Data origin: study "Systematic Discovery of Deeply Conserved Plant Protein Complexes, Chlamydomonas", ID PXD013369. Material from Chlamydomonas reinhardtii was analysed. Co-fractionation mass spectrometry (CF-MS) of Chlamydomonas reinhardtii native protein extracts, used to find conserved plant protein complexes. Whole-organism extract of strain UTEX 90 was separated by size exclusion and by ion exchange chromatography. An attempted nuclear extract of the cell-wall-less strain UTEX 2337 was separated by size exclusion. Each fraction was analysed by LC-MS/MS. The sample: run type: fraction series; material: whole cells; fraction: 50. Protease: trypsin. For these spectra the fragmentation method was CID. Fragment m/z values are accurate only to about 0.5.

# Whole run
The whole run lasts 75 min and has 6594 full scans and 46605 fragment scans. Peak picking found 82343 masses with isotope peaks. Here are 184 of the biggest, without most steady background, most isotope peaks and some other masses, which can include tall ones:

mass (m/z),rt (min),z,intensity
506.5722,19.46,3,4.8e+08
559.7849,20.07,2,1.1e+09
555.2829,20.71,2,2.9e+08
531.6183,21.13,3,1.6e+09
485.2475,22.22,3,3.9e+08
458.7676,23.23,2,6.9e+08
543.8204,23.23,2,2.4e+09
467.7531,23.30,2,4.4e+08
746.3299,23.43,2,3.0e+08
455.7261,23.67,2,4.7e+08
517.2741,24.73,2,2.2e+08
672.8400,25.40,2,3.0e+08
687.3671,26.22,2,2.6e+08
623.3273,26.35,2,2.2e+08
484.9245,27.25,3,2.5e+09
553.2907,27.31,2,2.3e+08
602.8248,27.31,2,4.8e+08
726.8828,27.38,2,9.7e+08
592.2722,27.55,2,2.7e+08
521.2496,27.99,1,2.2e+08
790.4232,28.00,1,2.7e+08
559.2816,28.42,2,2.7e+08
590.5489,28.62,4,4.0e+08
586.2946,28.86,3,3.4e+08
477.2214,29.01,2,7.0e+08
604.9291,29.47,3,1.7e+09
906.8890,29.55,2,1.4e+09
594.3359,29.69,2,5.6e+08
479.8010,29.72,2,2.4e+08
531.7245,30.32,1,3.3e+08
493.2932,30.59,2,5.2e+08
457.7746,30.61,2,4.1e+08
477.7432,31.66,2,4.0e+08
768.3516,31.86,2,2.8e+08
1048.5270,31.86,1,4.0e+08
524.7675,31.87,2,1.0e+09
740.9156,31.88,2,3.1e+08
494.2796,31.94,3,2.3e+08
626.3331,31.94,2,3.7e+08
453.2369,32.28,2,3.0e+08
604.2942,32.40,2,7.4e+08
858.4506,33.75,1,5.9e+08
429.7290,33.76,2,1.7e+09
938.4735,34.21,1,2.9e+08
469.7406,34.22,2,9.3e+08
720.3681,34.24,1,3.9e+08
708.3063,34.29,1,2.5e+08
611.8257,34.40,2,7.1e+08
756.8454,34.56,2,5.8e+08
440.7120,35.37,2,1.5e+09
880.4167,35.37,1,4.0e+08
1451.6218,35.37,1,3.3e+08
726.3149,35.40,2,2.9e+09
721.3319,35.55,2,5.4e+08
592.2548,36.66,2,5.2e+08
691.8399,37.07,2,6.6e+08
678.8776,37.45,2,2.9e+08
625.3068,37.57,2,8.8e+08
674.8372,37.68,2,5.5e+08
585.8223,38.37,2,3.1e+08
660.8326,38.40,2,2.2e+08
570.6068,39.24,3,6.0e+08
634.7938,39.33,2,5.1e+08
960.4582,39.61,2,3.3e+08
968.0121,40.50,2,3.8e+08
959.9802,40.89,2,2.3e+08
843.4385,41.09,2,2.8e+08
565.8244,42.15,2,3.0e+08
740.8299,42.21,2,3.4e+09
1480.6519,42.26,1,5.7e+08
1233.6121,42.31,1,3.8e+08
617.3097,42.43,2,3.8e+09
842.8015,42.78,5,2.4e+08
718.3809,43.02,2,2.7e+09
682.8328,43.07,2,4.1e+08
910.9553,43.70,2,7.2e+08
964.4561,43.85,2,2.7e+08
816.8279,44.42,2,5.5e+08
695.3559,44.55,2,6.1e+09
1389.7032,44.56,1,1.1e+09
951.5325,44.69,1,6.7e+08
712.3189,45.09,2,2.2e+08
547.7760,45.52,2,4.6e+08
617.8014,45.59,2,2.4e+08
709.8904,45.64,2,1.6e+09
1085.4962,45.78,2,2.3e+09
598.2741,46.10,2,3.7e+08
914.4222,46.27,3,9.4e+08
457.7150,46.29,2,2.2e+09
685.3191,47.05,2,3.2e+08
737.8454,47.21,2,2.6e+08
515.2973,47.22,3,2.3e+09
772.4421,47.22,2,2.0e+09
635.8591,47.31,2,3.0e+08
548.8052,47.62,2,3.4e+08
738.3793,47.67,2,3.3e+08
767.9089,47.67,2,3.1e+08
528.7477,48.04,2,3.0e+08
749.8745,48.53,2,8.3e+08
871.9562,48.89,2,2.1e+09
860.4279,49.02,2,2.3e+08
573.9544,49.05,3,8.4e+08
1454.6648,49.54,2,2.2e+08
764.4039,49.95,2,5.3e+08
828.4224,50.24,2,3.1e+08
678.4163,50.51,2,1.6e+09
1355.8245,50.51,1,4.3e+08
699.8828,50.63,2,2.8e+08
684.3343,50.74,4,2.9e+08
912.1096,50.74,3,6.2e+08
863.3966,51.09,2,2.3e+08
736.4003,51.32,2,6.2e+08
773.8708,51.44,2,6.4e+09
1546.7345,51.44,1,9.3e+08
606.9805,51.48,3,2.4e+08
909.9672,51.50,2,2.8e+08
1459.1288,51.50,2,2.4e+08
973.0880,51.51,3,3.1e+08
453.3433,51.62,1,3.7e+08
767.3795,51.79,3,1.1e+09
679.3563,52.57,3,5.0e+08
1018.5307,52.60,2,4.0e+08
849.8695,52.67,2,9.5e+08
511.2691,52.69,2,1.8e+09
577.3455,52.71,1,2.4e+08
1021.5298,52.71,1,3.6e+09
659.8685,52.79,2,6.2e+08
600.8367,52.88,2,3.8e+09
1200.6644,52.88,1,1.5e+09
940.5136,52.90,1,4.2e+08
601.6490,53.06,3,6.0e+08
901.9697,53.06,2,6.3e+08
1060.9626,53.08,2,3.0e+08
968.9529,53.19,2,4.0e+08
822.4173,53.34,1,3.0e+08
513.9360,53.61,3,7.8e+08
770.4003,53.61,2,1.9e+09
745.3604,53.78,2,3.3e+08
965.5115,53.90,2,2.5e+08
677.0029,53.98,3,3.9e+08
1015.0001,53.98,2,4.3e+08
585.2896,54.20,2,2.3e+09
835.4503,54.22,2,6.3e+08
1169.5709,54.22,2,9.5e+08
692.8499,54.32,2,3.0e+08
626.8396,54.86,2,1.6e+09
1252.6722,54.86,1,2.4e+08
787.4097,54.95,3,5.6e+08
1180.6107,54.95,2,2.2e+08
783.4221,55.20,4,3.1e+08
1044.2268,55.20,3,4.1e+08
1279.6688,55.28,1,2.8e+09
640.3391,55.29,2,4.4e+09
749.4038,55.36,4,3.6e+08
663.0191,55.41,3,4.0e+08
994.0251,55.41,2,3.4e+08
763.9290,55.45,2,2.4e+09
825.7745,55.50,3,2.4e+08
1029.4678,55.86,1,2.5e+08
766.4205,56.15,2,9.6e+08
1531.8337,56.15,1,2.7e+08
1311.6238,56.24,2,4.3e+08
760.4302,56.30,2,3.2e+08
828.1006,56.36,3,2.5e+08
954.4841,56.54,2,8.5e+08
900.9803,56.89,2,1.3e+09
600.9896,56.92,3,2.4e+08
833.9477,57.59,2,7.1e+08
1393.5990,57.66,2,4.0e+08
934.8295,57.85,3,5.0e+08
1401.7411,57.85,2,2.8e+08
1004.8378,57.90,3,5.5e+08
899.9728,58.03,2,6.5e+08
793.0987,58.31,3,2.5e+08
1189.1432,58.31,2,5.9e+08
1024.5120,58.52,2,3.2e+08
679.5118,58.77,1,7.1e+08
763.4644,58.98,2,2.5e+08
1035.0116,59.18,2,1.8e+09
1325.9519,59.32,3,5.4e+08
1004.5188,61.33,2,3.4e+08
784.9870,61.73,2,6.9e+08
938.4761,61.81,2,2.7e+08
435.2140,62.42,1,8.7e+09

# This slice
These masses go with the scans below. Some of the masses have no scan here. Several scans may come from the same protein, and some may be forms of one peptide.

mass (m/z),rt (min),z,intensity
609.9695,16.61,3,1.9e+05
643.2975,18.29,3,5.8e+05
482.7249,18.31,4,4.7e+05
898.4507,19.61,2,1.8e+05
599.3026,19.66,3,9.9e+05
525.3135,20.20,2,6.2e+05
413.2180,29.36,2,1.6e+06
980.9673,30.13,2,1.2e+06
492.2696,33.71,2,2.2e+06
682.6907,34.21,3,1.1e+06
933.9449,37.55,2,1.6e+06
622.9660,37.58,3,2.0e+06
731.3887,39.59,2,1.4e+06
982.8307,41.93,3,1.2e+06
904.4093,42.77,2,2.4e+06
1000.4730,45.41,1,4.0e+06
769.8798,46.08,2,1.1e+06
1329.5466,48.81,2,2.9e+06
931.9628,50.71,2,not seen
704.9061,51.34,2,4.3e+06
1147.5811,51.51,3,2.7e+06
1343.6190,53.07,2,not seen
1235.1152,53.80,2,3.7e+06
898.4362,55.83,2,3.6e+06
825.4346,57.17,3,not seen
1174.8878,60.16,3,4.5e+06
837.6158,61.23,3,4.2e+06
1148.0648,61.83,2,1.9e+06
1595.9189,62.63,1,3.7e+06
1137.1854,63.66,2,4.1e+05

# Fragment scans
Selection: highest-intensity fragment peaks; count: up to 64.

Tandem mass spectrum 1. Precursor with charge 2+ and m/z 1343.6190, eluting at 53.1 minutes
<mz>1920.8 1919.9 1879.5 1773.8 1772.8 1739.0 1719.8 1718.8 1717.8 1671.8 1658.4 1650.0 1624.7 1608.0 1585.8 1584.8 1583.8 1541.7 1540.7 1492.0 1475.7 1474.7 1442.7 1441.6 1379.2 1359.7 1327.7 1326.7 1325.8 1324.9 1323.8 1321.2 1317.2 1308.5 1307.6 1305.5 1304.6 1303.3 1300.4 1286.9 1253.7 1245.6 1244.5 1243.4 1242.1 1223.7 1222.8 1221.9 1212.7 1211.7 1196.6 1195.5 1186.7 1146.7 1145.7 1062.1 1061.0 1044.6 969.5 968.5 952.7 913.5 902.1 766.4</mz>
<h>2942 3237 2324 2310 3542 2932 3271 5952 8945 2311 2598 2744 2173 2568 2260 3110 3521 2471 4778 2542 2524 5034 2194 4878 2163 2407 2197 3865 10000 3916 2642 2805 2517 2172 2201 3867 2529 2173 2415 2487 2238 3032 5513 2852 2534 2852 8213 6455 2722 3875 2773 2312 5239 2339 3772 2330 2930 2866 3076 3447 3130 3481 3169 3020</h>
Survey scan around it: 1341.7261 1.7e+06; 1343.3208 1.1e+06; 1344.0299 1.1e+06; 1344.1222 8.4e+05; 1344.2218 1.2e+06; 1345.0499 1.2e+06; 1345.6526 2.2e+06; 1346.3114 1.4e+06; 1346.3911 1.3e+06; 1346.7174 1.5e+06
Leading candidate: LSLHSGC[Carbamidomethyl]NVGADDDVTMFFGLSGTGK picked at isotope +1
How sure: 90%
Assigned peaks: y8 766.4, y9 913.5, b9 968.5, y10 1044.6, y11 1145.7, y11 13C 1146.7, y23++ 1186.7, b12 1211.7, b12 13C 1212.7, y12 1244.5, y12 13C 1245.6, y13 1359.7, b14 1441.6, b14 13C 1442.7, y14 1474.7, y14 13C 1475.7, b15 1540.7, b15 13C 1541.7, b16-NH3 1624.7, y17 1717.8, y17 13C 1718.8, b17 1772.8, b17 13C 1773.8, b18 1919.9, b18 13C 1920.8

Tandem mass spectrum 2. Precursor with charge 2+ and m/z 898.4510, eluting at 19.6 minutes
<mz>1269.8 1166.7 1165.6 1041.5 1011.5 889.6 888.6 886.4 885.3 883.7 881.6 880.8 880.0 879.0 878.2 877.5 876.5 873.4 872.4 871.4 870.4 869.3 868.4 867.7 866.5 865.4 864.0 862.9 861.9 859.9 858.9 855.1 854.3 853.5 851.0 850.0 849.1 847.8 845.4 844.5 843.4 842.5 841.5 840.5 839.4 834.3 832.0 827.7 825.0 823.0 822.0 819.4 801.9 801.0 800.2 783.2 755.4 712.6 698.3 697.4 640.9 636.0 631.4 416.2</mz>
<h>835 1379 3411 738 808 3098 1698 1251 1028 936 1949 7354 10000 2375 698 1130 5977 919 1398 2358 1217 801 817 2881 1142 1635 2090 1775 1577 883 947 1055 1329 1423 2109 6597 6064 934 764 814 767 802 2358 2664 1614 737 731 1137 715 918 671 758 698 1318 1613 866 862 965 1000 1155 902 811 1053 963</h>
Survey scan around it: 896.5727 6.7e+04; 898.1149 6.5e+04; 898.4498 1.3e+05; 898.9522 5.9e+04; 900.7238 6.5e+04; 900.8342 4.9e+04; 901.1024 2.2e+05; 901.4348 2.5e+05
Leading candidate: TTTGNRPLAETTSGYAR
How sure: 90%
Assigned peaks: b6 631.4, y7 755.4, parent-H2O++ 889.6, b10 1041.5, y11 1165.6, y11 13C 1166.7

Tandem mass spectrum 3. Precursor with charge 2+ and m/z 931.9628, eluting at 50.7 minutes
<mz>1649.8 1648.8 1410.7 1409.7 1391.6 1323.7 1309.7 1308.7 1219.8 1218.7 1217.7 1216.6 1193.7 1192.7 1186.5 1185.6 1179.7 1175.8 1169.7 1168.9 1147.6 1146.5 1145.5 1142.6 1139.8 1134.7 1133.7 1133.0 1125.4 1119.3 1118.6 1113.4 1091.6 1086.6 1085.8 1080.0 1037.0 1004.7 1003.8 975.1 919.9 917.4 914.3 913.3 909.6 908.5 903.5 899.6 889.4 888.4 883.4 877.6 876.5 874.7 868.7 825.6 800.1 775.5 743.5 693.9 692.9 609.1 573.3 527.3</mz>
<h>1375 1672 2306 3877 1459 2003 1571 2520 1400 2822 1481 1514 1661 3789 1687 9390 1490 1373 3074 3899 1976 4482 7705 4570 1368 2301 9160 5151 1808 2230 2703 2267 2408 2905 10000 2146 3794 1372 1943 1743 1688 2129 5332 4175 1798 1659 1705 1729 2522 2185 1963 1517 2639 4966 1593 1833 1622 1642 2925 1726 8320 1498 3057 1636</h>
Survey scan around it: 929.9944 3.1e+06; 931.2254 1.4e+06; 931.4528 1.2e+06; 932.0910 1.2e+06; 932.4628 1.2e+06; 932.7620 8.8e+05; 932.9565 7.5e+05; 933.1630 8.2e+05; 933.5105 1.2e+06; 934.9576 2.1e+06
Leading candidate: YTQFMTSQTSIDLSLK
How sure: 90%
Assigned peaks: y7 775.5, y14++ 800.1, y8 876.5, y8 13C 877.6, y10 1091.6, b10 or y11-NH3 1175.8, y11 1192.7, y11 13C 1193.7, y12 1323.7

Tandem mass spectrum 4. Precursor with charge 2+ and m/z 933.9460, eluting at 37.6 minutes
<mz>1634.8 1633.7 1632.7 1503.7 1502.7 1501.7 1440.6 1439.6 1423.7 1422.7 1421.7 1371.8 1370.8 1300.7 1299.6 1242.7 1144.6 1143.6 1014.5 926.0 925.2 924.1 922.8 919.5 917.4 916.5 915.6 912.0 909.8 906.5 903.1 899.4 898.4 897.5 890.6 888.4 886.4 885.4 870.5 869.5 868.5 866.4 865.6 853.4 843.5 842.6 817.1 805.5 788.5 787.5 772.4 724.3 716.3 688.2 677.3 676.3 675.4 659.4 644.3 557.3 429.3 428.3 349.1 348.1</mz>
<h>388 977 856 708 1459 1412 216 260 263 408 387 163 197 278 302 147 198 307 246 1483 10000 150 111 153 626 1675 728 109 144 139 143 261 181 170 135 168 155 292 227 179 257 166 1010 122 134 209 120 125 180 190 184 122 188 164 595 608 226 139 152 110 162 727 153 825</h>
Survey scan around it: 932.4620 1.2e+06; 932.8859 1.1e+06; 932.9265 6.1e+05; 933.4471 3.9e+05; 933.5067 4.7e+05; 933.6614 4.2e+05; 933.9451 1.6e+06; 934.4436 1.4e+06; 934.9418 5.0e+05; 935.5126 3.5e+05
Leading candidate: HPMMAGVEELQSEPGVR
How sure: 99%
Assigned peaks: b3-H2O 348.1, y4 428.3, y4 13C 429.3, y5 557.3, y6 644.3, y7 772.4, b8 853.4, y16++ 865.6, y8-NH3 868.5, y8-NH3 13C 869.5, y8 885.4, y8 13C 886.4, parent-H2O++ 925.2, y9 1014.5, y10 1143.6, y10 13C 1144.6, y12 1299.6, y12 13C 1300.7, b13-H2O 1421.7, b13-NH3 1422.7, b13-NH3 13C 1423.7, b13 1439.6, b13 13C 1440.6, y14 1501.7, y14 13C 1502.7, y15 1632.7, y15 13C 1633.7

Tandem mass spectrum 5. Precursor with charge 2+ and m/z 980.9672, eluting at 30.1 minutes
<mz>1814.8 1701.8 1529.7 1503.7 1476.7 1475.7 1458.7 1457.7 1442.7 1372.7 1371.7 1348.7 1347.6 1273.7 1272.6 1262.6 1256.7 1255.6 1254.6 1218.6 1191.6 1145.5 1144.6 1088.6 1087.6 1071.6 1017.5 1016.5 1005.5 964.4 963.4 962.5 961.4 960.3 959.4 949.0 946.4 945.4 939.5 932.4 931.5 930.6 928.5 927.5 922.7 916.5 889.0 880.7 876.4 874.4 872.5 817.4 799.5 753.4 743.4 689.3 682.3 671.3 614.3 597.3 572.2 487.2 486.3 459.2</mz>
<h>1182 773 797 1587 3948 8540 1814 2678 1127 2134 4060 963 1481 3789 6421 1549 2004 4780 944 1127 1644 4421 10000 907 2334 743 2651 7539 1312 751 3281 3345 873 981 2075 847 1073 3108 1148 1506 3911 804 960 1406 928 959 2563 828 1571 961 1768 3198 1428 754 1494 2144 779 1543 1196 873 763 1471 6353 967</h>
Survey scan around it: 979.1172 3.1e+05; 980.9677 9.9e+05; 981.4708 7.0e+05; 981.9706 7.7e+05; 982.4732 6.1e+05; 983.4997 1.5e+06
Leading candidate: LASC[Carbamidomethyl]SAVQGAGSEEQPEIK
How sure: 99%
Assigned peaks: y4 486.3, y4 13C 487.2, b6-H2O 572.2, y5-NH3 597.3, y5 614.3, b7-H2O 671.3, b7 689.3, y6 743.4, b8-H2O 799.5, b8 817.4, y7 872.5, b9 874.4, y17++ 889.0, b10-H2O 927.5, b10-H2O 13C 928.5, b10 945.4, b10 13C 946.4, y8 959.4, y8 13C 960.3, y9 1016.5, y9 13C 1017.5, b12-H2O 1071.6, y10 1087.6, y10 13C 1088.6, y11 1144.6, y11 13C 1145.5, b13 1218.6, y12-H2O 1254.6, y12-NH3 1255.6, y12-NH3 13C 1256.7, y12 1272.6, y12 13C 1273.7, b14 1347.6, b14 13C 1348.7, y13 1371.7, y13 13C 1372.7, y14 1442.7, b15-H2O 1457.7, b15 1475.7, b15 13C 1476.7, y15 1529.7, b17 1701.8, b18 1814.8

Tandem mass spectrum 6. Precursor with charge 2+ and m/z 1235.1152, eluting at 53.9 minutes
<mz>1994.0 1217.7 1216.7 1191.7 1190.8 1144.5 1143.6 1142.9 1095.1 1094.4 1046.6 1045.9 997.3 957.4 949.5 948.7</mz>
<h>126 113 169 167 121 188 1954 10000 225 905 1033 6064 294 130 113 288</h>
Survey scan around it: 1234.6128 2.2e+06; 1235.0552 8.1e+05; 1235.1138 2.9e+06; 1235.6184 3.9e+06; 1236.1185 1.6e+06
Leading candidate: SPPPPPPPSSPWTAAAAAAAEAAEAR picked at isotope +1
How sure: 90%
Assigned peaks: y20++ 948.7, y21++ 997.3, y22++ 1045.9, y23++ 1094.4, y24++ 1142.9, y13 1143.6, y13 13C 1144.5

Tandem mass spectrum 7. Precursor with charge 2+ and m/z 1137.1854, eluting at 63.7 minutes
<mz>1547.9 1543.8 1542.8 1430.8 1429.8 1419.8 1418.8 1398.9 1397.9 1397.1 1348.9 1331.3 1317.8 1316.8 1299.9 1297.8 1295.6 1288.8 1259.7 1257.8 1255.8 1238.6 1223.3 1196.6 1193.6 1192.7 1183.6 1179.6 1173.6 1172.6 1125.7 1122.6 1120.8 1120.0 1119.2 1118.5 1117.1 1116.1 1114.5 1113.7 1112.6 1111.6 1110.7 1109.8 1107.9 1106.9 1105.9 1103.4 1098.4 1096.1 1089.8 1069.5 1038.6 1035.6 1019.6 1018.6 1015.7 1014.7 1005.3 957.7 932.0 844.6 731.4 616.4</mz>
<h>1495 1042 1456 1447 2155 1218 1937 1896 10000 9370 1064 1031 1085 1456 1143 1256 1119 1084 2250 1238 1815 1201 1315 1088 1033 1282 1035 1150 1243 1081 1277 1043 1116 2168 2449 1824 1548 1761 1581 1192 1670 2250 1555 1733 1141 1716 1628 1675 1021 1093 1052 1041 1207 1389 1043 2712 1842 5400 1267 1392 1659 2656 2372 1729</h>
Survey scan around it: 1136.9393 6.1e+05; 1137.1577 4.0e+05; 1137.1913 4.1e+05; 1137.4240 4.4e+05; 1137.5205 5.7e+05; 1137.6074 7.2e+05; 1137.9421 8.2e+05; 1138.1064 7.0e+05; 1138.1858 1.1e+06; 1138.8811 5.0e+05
Leading candidate: unidentified

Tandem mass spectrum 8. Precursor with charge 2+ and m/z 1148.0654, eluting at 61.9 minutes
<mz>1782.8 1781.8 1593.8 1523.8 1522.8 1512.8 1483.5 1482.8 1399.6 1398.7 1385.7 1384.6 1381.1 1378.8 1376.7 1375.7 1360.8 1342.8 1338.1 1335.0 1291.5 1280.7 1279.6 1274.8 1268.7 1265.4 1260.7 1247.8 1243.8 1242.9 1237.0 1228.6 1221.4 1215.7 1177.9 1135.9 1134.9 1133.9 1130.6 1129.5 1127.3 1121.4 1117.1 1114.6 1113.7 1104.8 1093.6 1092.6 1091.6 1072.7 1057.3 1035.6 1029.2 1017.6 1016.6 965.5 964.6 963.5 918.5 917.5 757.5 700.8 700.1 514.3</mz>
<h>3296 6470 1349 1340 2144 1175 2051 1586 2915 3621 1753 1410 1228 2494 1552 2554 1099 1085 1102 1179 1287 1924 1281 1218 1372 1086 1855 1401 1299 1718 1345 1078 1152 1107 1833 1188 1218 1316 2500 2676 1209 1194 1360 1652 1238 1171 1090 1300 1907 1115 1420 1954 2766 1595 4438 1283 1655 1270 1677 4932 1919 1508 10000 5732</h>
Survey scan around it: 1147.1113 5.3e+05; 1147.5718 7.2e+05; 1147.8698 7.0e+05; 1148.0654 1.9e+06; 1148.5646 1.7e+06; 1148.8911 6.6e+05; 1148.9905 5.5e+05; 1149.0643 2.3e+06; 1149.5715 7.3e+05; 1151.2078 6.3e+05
Leading candidate: LLSMQEAFDLMVC[Carbamidomethyl]SGVPLER
How sure: 90%
Assigned peaks: y4 514.3, y7 757.5, y8 917.5, y8 13C 918.5, y9 1016.6, b9 1035.6, y19++ 1091.6, y11 1260.7, b11 1279.6, y12 1375.7, y12 13C 1376.7, b12 1378.8, y13 1522.8, y13 13C 1523.8, y14 1593.8, b16 1781.8, b16 13C 1782.8

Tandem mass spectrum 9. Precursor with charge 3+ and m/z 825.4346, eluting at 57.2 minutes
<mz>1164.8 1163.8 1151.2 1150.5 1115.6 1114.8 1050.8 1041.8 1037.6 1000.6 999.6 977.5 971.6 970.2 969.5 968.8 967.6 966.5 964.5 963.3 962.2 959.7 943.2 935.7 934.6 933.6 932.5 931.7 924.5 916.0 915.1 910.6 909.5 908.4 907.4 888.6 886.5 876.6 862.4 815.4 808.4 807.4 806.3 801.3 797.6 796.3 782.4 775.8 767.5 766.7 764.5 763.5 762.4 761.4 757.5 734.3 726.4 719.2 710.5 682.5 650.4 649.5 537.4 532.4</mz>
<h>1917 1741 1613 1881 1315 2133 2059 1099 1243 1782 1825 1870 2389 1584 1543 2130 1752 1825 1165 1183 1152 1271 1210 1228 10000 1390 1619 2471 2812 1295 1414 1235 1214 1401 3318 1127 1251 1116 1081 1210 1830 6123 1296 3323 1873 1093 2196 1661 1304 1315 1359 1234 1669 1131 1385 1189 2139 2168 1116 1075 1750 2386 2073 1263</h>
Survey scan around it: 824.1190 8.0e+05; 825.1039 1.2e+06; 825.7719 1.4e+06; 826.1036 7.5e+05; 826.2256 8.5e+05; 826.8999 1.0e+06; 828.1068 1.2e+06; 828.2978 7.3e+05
Leading candidate: LQESLSLSHAVSIALC[Carbamidomethyl]NLYQAR picked at isotope +1
How sure: 85%
Lower-ranked matches: none of these (confidence 15%)
Assigned peaks: y4 537.4, b14++ 719.2, y6 764.5, b15++ 775.8, y7-NH3 907.4, y7-NH3 13C 908.4, y7 924.5, y8 1037.6, b19++ 1050.8, b20++ 1114.8, b21++ 1150.5

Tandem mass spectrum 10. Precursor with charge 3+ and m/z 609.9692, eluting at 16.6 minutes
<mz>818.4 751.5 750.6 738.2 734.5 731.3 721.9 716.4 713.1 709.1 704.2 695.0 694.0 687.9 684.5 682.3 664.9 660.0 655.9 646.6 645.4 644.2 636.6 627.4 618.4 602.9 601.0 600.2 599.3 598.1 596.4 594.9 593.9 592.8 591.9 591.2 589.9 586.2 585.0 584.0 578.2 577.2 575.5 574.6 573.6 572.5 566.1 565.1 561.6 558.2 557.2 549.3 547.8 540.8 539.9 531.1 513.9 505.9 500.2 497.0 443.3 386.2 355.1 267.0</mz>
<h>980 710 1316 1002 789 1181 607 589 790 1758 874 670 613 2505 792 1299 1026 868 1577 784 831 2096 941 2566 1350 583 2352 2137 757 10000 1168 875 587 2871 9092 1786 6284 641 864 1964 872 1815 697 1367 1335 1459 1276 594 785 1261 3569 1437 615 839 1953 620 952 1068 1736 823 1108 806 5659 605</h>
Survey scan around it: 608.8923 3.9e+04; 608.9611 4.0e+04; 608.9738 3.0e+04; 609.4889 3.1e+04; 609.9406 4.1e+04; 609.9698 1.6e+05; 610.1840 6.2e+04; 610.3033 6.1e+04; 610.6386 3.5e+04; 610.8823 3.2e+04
Leading candidate: LQHLTSSATASSSGGGGPGR
How sure: 99%
Assigned peaks: y4 386.2, y5 443.3, y6 500.2, b10++ 505.9, y13++ 531.1, b11++ 549.3, y7 557.2, y7 13C 558.2, y14++ 574.6, y15++ 618.4, b13++ 636.6, y8 644.2, b14++ 664.9, b16++ 721.9, y9 731.3, b17++ 750.6, y10 or b19-H2O++ 818.4

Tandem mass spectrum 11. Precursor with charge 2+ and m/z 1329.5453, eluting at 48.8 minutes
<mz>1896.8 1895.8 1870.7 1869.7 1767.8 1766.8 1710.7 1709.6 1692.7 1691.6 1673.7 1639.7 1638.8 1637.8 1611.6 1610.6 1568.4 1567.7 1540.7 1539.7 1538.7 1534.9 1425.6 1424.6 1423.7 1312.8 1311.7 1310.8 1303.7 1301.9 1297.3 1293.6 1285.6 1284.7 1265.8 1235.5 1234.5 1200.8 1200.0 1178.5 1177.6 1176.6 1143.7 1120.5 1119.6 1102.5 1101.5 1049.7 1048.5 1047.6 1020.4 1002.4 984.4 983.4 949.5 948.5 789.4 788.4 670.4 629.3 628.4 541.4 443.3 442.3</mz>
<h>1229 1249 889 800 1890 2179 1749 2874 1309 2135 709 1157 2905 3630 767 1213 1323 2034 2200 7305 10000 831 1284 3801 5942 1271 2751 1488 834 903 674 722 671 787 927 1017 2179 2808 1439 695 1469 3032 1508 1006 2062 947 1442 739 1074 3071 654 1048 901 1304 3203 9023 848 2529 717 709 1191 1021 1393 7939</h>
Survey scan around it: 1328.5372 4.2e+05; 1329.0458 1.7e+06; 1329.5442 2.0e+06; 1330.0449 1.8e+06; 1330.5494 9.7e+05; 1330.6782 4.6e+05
Leading candidate: EELGMSDEEVDSC[Carbamidomethyl]EVC[Carbamidomethyl]C[Carbamidomethyl]SVPIGR picked at isotope +1
How sure: 99%
Assigned peaks: y4 442.3, y4 13C 443.3, y5 541.4, y6 628.4, y7 788.4, y7 13C 789.4, y8 948.5, y8 13C 949.5, b9-H2O 1002.4, b9 1020.4, y9 1047.6, y9 13C 1048.5, b10-H2O 1101.5, b10-H2O 13C 1102.5, b10 1119.6, b10 13C 1120.5, y20++ 1143.7, y10 1176.6, y10 13C 1177.6, y21++ 1200.0, b11 1234.5, b11 13C 1235.5, a12 1293.6, y12 1423.7, y12 13C 1424.6, y13 1538.7, y13 13C 1539.7, b14 1610.6, b14 13C 1611.6, y14 1637.8, y14 13C 1638.8, b15-H2O 1691.6, b15-H2O 13C 1692.7, b15 1709.6, b15 13C 1710.7, y15 1766.8, y15 13C 1767.8, b16 1869.7, b16 13C 1870.7, y16 1895.8, y16 13C 1896.8

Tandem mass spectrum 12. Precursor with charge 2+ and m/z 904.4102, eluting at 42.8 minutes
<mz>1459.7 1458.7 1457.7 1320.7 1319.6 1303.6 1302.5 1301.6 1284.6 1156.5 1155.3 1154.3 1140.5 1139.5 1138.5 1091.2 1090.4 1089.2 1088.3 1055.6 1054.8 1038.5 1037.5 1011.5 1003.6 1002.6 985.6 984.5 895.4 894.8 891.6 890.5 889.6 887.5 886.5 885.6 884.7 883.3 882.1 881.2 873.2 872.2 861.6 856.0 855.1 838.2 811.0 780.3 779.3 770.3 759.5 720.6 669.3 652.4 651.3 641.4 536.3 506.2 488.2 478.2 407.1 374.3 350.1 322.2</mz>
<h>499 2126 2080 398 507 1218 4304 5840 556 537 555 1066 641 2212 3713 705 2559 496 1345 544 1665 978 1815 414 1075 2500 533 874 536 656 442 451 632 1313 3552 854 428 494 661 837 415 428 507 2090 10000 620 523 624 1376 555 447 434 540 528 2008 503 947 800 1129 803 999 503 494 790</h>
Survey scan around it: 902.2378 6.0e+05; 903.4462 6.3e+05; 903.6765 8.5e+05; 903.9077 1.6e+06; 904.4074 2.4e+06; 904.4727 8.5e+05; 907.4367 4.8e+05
Leading candidate: WYGVYTEEQYNAQR picked at isotope +1
How sure: 99%
Assigned peaks: a2 322.2, b2 350.1, y3 374.3, b3 407.1, a4 478.2, y4 or b4-H2O 488.2, b4 506.2, a5 641.4, y5 or b5-H2O 651.3, b5 669.3, b6 770.3, y6 779.3, y6 13C 780.3, y13++ 811.0, y8 1037.5, y8 13C 1038.5, y9 1138.5, b9 1156.5, y10-NH3 1284.6, y10 1301.6, y10 13C 1302.5, b10 1319.6, b10 13C 1320.7, y12 1457.7, y12 13C 1458.7

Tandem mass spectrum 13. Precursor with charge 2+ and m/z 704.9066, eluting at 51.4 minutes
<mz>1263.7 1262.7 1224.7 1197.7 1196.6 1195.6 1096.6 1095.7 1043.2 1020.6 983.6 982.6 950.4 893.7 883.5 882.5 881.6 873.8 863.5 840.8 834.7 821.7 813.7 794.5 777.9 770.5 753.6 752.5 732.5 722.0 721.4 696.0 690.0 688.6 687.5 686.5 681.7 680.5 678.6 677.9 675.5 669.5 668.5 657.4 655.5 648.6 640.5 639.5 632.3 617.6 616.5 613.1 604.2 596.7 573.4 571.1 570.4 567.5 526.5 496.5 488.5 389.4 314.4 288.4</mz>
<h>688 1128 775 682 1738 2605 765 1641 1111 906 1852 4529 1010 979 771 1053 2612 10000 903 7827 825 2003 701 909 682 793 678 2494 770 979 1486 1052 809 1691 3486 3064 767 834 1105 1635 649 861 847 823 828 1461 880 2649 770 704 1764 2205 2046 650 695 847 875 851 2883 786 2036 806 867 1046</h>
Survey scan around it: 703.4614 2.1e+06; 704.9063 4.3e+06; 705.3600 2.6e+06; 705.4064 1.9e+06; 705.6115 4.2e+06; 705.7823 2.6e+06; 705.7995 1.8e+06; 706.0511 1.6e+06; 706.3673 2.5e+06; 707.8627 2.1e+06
Leading candidate: LAELTELLHLEK
How sure: 99%
Assigned peaks: b3 314.4, y3 389.4, b10++ 567.5, y10++ 613.1, y5 639.5, y5 13C 640.5, y11++ 648.6, b6 657.4, parent-H2O++ 696.0, y6 752.5, y6 13C 753.6, b7 770.5, y7 881.6, y7 13C 882.5, y8 982.6, y8 13C 983.6, b9 1020.6, y9 1095.7, y9 13C 1096.6, y10 1224.7, b11 1262.7, b11 13C 1263.7

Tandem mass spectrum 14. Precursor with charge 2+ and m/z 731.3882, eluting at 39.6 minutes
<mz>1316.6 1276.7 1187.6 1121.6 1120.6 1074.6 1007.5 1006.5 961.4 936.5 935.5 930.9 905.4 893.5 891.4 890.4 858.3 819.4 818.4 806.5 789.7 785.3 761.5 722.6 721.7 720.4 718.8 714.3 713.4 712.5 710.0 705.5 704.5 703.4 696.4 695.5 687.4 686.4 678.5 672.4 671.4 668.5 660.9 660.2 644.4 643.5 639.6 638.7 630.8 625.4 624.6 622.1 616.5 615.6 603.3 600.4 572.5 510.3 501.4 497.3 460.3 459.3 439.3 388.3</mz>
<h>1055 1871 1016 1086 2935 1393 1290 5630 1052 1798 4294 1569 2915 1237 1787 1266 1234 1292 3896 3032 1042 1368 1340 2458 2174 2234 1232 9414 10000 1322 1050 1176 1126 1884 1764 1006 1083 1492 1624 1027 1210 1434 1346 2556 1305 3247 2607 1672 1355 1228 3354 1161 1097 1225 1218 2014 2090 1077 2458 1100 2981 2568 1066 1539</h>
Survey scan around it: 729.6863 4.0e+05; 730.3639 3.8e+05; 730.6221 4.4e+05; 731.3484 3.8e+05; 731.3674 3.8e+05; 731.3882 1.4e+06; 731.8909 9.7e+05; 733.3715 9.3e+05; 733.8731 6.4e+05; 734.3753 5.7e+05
Leading candidate: AAAQNAEYAALLQK
How sure: 99%
Assigned peaks: y3 388.3, b5-NH3 439.3, y4 501.4, b6-NH3 510.3, y5 572.5, y6 643.5, y6 13C 644.4, parent-H2O++ 722.6, y7 806.5, b9 890.4, y8 935.5, y8 13C 936.5, b10 961.4, y9 1006.5, y9 13C 1007.5, b11 1074.6, y10 1120.6, y10 13C 1121.6, b12 1187.6

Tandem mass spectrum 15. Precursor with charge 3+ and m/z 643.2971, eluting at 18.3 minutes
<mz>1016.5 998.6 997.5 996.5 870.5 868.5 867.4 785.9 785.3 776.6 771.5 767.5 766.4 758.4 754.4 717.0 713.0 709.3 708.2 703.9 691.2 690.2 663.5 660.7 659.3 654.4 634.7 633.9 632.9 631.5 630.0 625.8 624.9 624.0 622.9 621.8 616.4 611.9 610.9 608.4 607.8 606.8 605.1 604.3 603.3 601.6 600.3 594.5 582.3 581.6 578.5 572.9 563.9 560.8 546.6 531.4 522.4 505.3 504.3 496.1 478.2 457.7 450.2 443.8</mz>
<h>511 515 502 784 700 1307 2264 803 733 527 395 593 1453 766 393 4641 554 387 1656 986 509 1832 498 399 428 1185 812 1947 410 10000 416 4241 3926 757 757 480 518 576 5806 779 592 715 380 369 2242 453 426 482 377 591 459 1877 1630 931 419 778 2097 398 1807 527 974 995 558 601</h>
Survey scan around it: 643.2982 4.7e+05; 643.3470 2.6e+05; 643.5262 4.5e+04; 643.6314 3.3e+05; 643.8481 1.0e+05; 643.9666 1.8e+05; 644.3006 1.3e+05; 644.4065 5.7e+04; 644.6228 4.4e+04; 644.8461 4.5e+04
Leading candidate: ETQHPDSHETYVTVER
How sure: 99%
Assigned peaks: b8-H2O++ 457.7, b4-H2O or y12+++ 478.2, b4 496.1, y4 504.3, y4 13C 505.3, b9-H2O++ 522.4, b10-H2O++ 572.9, y5 603.3, y5 13C 604.3, y10++ 610.9, b11-H2O++ 654.4, b6-H2O 690.2, b6-H2O 13C 691.2, b12-H2O++ 703.9, b6 708.2, b6 13C 709.3, y12++ 717.0, y6 766.4, y6 13C 767.5, y7 867.4, y7 13C 868.5, y8 996.5, y8 13C 997.5

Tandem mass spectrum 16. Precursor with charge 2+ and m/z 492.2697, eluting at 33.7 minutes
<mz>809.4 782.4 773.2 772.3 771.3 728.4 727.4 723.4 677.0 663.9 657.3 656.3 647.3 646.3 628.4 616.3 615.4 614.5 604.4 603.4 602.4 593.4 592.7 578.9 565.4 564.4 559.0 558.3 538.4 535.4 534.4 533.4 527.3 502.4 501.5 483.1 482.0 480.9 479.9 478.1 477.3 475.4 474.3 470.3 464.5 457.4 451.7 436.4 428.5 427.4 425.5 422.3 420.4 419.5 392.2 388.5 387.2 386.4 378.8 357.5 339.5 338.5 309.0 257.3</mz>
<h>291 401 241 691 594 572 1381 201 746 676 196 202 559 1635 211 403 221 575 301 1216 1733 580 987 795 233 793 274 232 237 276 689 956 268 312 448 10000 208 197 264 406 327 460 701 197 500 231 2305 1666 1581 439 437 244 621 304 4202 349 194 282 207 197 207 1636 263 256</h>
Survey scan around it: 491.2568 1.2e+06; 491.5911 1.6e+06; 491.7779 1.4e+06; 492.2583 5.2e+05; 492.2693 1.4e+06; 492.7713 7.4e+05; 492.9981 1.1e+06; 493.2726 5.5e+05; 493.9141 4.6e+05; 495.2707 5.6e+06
Leading candidate: GAQYILYR
How sure: 99%
Assigned peaks: b3 257.3, y2 338.5, a4 392.2, b4 420.4, y6++ 428.5, parent-H2O++ 483.1, b5 533.4, y4 564.4, y4 13C 565.4, b6-H2O 628.4, b6 646.3, b6 13C 647.3, y5 727.4, y5 13C 728.4, b7 809.4

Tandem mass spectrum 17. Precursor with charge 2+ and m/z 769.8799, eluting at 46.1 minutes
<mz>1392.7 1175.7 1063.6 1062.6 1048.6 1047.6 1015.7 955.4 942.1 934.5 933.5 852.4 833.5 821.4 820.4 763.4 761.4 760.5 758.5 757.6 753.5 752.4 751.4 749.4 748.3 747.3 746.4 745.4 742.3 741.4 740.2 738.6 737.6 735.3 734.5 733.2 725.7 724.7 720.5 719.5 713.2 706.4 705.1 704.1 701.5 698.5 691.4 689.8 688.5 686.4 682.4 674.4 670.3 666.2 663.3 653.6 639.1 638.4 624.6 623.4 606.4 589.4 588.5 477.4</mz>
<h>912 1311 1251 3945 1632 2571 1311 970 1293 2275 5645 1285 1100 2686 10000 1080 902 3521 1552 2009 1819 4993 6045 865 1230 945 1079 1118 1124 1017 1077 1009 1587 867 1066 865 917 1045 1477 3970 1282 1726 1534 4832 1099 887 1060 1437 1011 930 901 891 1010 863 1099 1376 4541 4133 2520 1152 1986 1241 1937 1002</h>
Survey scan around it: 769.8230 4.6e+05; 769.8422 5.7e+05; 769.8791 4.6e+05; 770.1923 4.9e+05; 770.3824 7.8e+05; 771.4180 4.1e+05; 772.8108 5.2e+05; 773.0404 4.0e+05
Leading candidate: YAELELGGGNMSGLK
How sure: 99%
Assigned peaks: b4 477.4, b5 606.4, y14++ or y7-H2O 688.5, a6 691.4, b6-H2O 701.5, y7 706.4, b6 719.5, b6 13C 720.5, y8-H2O 745.4, parent-H2O++ 760.5, y8 763.4, y9 820.4, y9 13C 821.4, b8 833.5, y10 933.5, y10 13C 934.5, y11 1062.6, y11 13C 1063.6, y12 1175.7, b14 1392.7

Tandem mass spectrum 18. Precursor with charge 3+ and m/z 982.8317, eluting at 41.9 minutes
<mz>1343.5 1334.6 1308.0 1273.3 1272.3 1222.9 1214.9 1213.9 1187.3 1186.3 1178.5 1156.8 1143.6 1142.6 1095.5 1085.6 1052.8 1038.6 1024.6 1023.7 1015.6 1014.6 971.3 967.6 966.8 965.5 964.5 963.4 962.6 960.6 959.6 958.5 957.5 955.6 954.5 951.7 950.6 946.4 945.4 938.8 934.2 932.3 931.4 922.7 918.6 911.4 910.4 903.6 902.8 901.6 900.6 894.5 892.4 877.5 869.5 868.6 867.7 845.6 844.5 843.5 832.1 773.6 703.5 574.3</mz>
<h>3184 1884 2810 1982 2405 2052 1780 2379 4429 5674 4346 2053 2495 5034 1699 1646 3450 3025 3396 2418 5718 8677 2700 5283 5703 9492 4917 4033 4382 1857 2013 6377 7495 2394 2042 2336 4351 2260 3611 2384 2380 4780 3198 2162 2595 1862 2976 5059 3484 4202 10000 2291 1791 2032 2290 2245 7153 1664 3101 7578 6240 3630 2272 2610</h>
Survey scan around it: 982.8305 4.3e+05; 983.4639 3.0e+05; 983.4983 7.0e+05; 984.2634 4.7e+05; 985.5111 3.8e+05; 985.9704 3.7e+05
Leading candidate: QPAAGAGAGGTAGAGPAAASAVAAGAGGGPTAAVAASR
How sure: 90%
Assigned peaks: y6 574.3, b19++ 703.5, b22++ 832.1, y9 843.5, y9 13C 844.5, b23++ 867.7, b12-H2O 892.4, y10 900.6, y10 13C 901.6, b12 910.4, b12 13C 911.4, b25-H2O++ 922.7, b25++ 931.4, y11 957.5, y12 1014.6, y12 13C 1015.6, b14 1038.6, b29++ 1052.8, y13 1085.6, b15 1095.5, y14 1142.6, y14 13C 1143.6, b33++ 1222.9, b34++ 1272.3, b35++ 1308.0, b18 1334.6, b36++ 1343.5

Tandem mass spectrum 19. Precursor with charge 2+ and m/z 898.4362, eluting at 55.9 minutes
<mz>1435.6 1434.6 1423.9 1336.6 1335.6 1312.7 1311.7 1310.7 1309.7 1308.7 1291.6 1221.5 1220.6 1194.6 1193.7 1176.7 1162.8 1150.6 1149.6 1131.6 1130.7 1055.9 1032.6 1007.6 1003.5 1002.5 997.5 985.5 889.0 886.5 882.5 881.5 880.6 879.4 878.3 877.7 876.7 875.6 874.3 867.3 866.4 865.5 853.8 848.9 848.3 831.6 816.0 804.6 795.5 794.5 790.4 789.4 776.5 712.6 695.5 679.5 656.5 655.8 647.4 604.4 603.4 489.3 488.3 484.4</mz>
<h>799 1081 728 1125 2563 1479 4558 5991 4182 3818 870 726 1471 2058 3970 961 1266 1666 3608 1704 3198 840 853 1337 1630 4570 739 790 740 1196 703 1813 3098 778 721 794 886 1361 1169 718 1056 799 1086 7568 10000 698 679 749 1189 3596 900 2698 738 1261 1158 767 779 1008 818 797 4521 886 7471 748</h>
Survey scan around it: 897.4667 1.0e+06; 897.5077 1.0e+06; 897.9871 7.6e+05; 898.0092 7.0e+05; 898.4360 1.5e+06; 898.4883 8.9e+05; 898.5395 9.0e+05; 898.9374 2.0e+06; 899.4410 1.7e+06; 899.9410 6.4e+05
Leading candidate: VYVVDAFVNWDPESR
How sure: 99%
Assigned peaks: y4 488.3, y4 13C 489.3, y5 603.4, y5 13C 604.4, b6 647.4, b7-H2O 776.5, y6 789.4, y6 13C 790.4, b7 794.5, b7 13C 795.5, y14++ 848.9, a8 865.5, b8-H2O 875.6, b8-H2O 13C 876.7, y8-NH3 985.5, y8 1002.5, y8 13C 1003.5, b9 1007.6, y9 1149.6, y9 13C 1150.6, b10-NH3 1176.7, b10 1193.7, b10 13C 1194.6, y10 1220.6, y10 13C 1221.5, b11-NH3 1291.6, b11 1308.7, y11 1335.6, y11 13C 1336.6, y12 1434.6, y12 13C 1435.6

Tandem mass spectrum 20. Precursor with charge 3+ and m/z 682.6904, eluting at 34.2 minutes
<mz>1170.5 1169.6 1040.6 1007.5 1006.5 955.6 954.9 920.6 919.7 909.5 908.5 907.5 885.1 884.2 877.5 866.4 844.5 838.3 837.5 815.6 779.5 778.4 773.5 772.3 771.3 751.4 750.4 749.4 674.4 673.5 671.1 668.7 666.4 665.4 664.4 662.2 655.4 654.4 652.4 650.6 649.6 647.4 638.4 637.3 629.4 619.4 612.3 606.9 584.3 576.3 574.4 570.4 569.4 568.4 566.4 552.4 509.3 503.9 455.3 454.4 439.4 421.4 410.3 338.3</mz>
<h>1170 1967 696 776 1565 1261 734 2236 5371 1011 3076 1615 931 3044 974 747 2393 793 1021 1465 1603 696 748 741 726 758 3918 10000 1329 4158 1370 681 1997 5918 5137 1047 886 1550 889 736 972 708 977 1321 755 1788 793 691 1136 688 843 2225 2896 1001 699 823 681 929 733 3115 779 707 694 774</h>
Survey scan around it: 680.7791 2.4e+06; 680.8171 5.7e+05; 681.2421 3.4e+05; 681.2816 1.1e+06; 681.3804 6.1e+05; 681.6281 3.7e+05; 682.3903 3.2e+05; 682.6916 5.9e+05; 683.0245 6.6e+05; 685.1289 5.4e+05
Leading candidate: HAAHLVYDVYKPGSFVSR
How sure: 99%
Assigned peaks: y8++ 439.4, b8++ 454.4, b9++ 503.9, b10-H2O++ 576.3, b6 629.4, y17+++ 637.3, b11++ 649.6, y6 652.4, y7 749.4, y7 13C 750.4, y14++ 815.6, y8 877.5, y15++ 884.2, b8 907.5, y16++ 919.7, b9 1006.5, b9 13C 1007.5, y9 1040.6, b10 1169.6, b10 13C 1170.5

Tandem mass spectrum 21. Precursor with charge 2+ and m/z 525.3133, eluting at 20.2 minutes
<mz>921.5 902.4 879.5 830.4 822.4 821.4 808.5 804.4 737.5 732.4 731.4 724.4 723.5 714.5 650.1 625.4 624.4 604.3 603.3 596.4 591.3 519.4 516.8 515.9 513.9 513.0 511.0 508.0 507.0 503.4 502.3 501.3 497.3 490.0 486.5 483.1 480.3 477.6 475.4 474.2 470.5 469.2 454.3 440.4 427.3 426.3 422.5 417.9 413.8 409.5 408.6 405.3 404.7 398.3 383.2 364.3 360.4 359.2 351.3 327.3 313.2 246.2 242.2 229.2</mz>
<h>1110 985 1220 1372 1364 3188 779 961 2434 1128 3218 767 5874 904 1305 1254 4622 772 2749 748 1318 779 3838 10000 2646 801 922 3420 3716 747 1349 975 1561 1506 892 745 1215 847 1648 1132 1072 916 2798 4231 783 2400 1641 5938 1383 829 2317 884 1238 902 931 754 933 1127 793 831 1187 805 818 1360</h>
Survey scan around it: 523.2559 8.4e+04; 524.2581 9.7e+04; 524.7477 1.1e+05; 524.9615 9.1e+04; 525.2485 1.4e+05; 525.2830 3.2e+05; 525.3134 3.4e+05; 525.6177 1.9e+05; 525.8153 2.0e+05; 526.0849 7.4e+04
Leading candidate: AVAALVAAHAR
How sure: 99%
Assigned peaks: y2-NH3 229.2, b3 242.2, y2 246.2, b4 313.2, y3 383.2, b5 426.3, b5 13C 427.3, y9++ 440.4, y4 454.3, y10++ 490.0, parent-H2O++ 515.9, b7 596.4, y6 624.4, y6 13C 625.4, y7 737.5, b9 804.4, y8 808.5, y9 879.5

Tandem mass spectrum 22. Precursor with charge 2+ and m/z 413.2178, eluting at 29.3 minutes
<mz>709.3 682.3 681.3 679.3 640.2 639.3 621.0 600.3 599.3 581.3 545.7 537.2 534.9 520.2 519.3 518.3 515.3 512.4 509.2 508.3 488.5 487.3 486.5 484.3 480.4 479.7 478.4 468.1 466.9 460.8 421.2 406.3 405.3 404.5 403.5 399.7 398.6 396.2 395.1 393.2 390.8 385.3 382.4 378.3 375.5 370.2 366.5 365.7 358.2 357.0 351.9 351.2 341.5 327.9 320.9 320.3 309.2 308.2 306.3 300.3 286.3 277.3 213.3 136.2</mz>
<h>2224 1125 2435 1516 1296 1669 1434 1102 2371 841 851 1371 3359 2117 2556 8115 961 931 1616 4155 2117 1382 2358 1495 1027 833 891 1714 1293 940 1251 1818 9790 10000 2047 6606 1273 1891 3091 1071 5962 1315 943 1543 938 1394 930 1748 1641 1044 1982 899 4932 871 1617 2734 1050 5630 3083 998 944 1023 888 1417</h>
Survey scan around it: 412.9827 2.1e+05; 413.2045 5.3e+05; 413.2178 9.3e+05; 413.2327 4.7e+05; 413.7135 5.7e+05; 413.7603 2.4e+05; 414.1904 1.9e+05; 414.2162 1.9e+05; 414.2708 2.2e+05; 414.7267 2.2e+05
Leading candidate: SGYLVMR
How sure: 99%
Assigned peaks: immonium Y 136.2, y2 306.3, b3 308.2, y5++ 341.5, parent-H2O++ 404.5, b4 421.2, y4 518.3, y4 13C 519.3, y5 681.3, y5 13C 682.3

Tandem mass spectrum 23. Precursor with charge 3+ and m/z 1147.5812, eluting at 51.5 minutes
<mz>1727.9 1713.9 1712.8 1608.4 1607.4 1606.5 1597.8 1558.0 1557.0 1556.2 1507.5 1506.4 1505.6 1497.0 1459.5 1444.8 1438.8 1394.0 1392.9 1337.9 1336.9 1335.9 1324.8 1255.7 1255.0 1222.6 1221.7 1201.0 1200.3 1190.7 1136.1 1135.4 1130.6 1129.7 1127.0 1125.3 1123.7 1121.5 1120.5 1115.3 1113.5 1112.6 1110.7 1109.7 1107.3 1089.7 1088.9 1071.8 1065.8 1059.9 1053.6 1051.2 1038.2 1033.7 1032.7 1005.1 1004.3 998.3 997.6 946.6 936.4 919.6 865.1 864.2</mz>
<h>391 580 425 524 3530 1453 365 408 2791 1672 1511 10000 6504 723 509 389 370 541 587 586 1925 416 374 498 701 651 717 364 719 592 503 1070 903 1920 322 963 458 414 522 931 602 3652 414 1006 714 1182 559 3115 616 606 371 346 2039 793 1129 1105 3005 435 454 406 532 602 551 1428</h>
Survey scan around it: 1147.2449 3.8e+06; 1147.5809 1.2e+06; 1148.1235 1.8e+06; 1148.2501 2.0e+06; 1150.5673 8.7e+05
Leading candidate: NLTTPQLYEMALAHEPGTHITSSGALATLSGEK picked at isotope +2
How sure: 90%
Assigned peaks: y18++ 864.2, y10 946.6, y29+++ 1004.3, y21++ 1032.7, b20++ 1109.7, y12 1120.5, y12 13C 1121.5, y13 1221.7, y13 13C 1222.6, y27++ 1392.9, y29++ 1505.6, y30++ 1556.2, y31++ 1606.5, b15 1712.8

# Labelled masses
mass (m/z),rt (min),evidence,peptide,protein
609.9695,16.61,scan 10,LQHLTSSATASSSGGGGPGR,tRNA/rRNA methyltransferase SpoU type domain-containing protein (A0A2K3E0M2)
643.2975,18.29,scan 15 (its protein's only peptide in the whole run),ETQHPDSHETYVTVER,Pantoate--beta-alanine ligase (A0A2K3E170) (rests on one peptide)
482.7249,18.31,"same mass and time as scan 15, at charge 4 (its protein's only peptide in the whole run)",ETQHPDSHETYVTVER,Pantoate--beta-alanine ligase (A0A2K3E170) (rests on one peptide)
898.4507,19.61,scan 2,TTTGNRPLAETTSGYAR,Uncharacterized protein (A0A2K3D8J9)
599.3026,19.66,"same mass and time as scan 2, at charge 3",TTTGNRPLAETTSGYAR,Uncharacterized protein (A0A2K3D8J9)
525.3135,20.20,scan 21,AVAALVAAHAR,Uncharacterized protein (A0A2K3D8J9)
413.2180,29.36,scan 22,SGYLVMR,tRNA-splicing endonuclease subunit Sen54 N-terminal domain-containing protein (A0A2K3DZ39)
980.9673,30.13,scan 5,LASC[Carbamidomethyl]SAVQGAGSEEQPEIK,Uncharacterized protein (A8IQL7)
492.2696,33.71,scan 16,GAQYILYR,tRNA/rRNA methyltransferase SpoU type domain-containing protein (A0A2K3E0M2)
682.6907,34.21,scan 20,HAAHLVYDVYKPGSFVSR,tRNA-splicing endonuclease subunit Sen54 N-terminal domain-containing protein (A0A2K3DZ39)
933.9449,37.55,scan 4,HPMMAGVEELQSEPGVR,tRNA-splicing endonuclease subunit Sen54 N-terminal domain-containing protein (A0A2K3DZ39)
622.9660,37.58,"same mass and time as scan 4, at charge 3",HPMMAGVEELQSEPGVR,tRNA-splicing endonuclease subunit Sen54 N-terminal domain-containing protein (A0A2K3DZ39)
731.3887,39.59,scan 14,AAAQNAEYAALLQK,Uncharacterized protein (A8IQL7)
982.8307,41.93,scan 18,QPAAGAGAGGTAGAGPAAASAVAAGAGGGPTAAVAASR,tRNA-splicing endonuclease subunit Sen54 N-terminal domain-containing protein (A0A2K3DZ39)
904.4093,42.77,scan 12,WYGVYTEEQYNAQR picked at isotope +1,tRNA/rRNA methyltransferase SpoU type domain-containing protein (A0A2K3E0M2)
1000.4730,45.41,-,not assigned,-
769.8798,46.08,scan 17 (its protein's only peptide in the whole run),YAELELGGGNMSGLK,Suppressor of forked domain-containing protein (A0A2K3D2X4) (rests on one peptide)
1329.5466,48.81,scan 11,EELGMSDEEVDSC[Carbamidomethyl]EVC[Carbamidomethyl]C[Carbamidomethyl]SVPIGR picked at isotope +1,tRNA/rRNA methyltransferase SpoU type domain-containing protein (A0A2K3E0M2)
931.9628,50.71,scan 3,YTQFMTSQTSIDLSLK,phosphoenolpyruvate carboxykinase (ATP) (A8J0N7)
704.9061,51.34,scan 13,LAELTELLHLEK,tRNA-splicing endonuclease subunit Sen54 N-terminal domain-containing protein (A0A2K3DZ39)
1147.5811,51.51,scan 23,NLTTPQLYEMALAHEPGTHITSSGALATLSGEK picked at isotope +2,phosphoenolpyruvate carboxykinase (ATP) (A8J0N7)
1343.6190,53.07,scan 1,LSLHSGC[Carbamidomethyl]NVGADDDVTMFFGLSGTGK picked at isotope +1,phosphoenolpyruvate carboxykinase (ATP) (A8J0N7)
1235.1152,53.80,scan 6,SPPPPPPPSSPWTAAAAAAAEAAEAR picked at isotope +1,tRNA/rRNA methyltransferase SpoU type domain-containing protein (A0A2K3E0M2)
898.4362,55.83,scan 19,VYVVDAFVNWDPESR,phosphoenolpyruvate carboxykinase (ATP) (A8J0N7)
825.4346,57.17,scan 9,LQESLSLSHAVSIALC[Carbamidomethyl]NLYQAR picked at isotope +1,tRNA/rRNA methyltransferase SpoU type domain-containing protein (A0A2K3E0M2)
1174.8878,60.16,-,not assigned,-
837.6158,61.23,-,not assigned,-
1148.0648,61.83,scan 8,LLSMQEAFDLMVC[Carbamidomethyl]SGVPLER,tRNA-splicing endonuclease subunit Sen54 N-terminal domain-containing protein (A0A2K3DZ39)
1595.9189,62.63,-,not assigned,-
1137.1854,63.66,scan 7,not assigned,-

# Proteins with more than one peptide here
- Scans 1, 3, 19 and 23: 4 peptides of phosphoenolpyruvate carboxykinase (ATP) (CHLRE_02g141400v5, A8J0N7). These scans cover residues 76-108, 161-175, 224-239 and 272-297 of its 610 residues.
- Scans 2 and 21: 2 peptides of Uncharacterized protein (CHLRE_11g479250v5, A0A2K3D8J9). These scans cover residues 59-75 and 397-407 of its 533 residues.
- Scans 4, 8, 13, 18, 20 and 22: 6 peptides of tRNA-splicing endonuclease subunit Sen54 N-terminal domain-containing protein (CHLRE_03g204750v5, A0A2K3DZ39). These scans cover residues 35-46, 166-185, 195-201, 278-315, 325-341 and 420-437 of its 507 residues.
- Scans 5 and 14: 2 peptides of Uncharacterized protein (CHLRE_17g699600v5, A8IQL7). These scans cover residues 65-83 and 247-260 of its 360 residues.
- Scans 6, 9, 10, 11, 12 and 16: 6 peptides of tRNA/rRNA methyltransferase SpoU type domain-containing protein (CHLRE_02g081176v5, A0A2K3E0M2). These scans cover residues 53-66, 154-161, 217-242 and 316-380 of its 411 residues.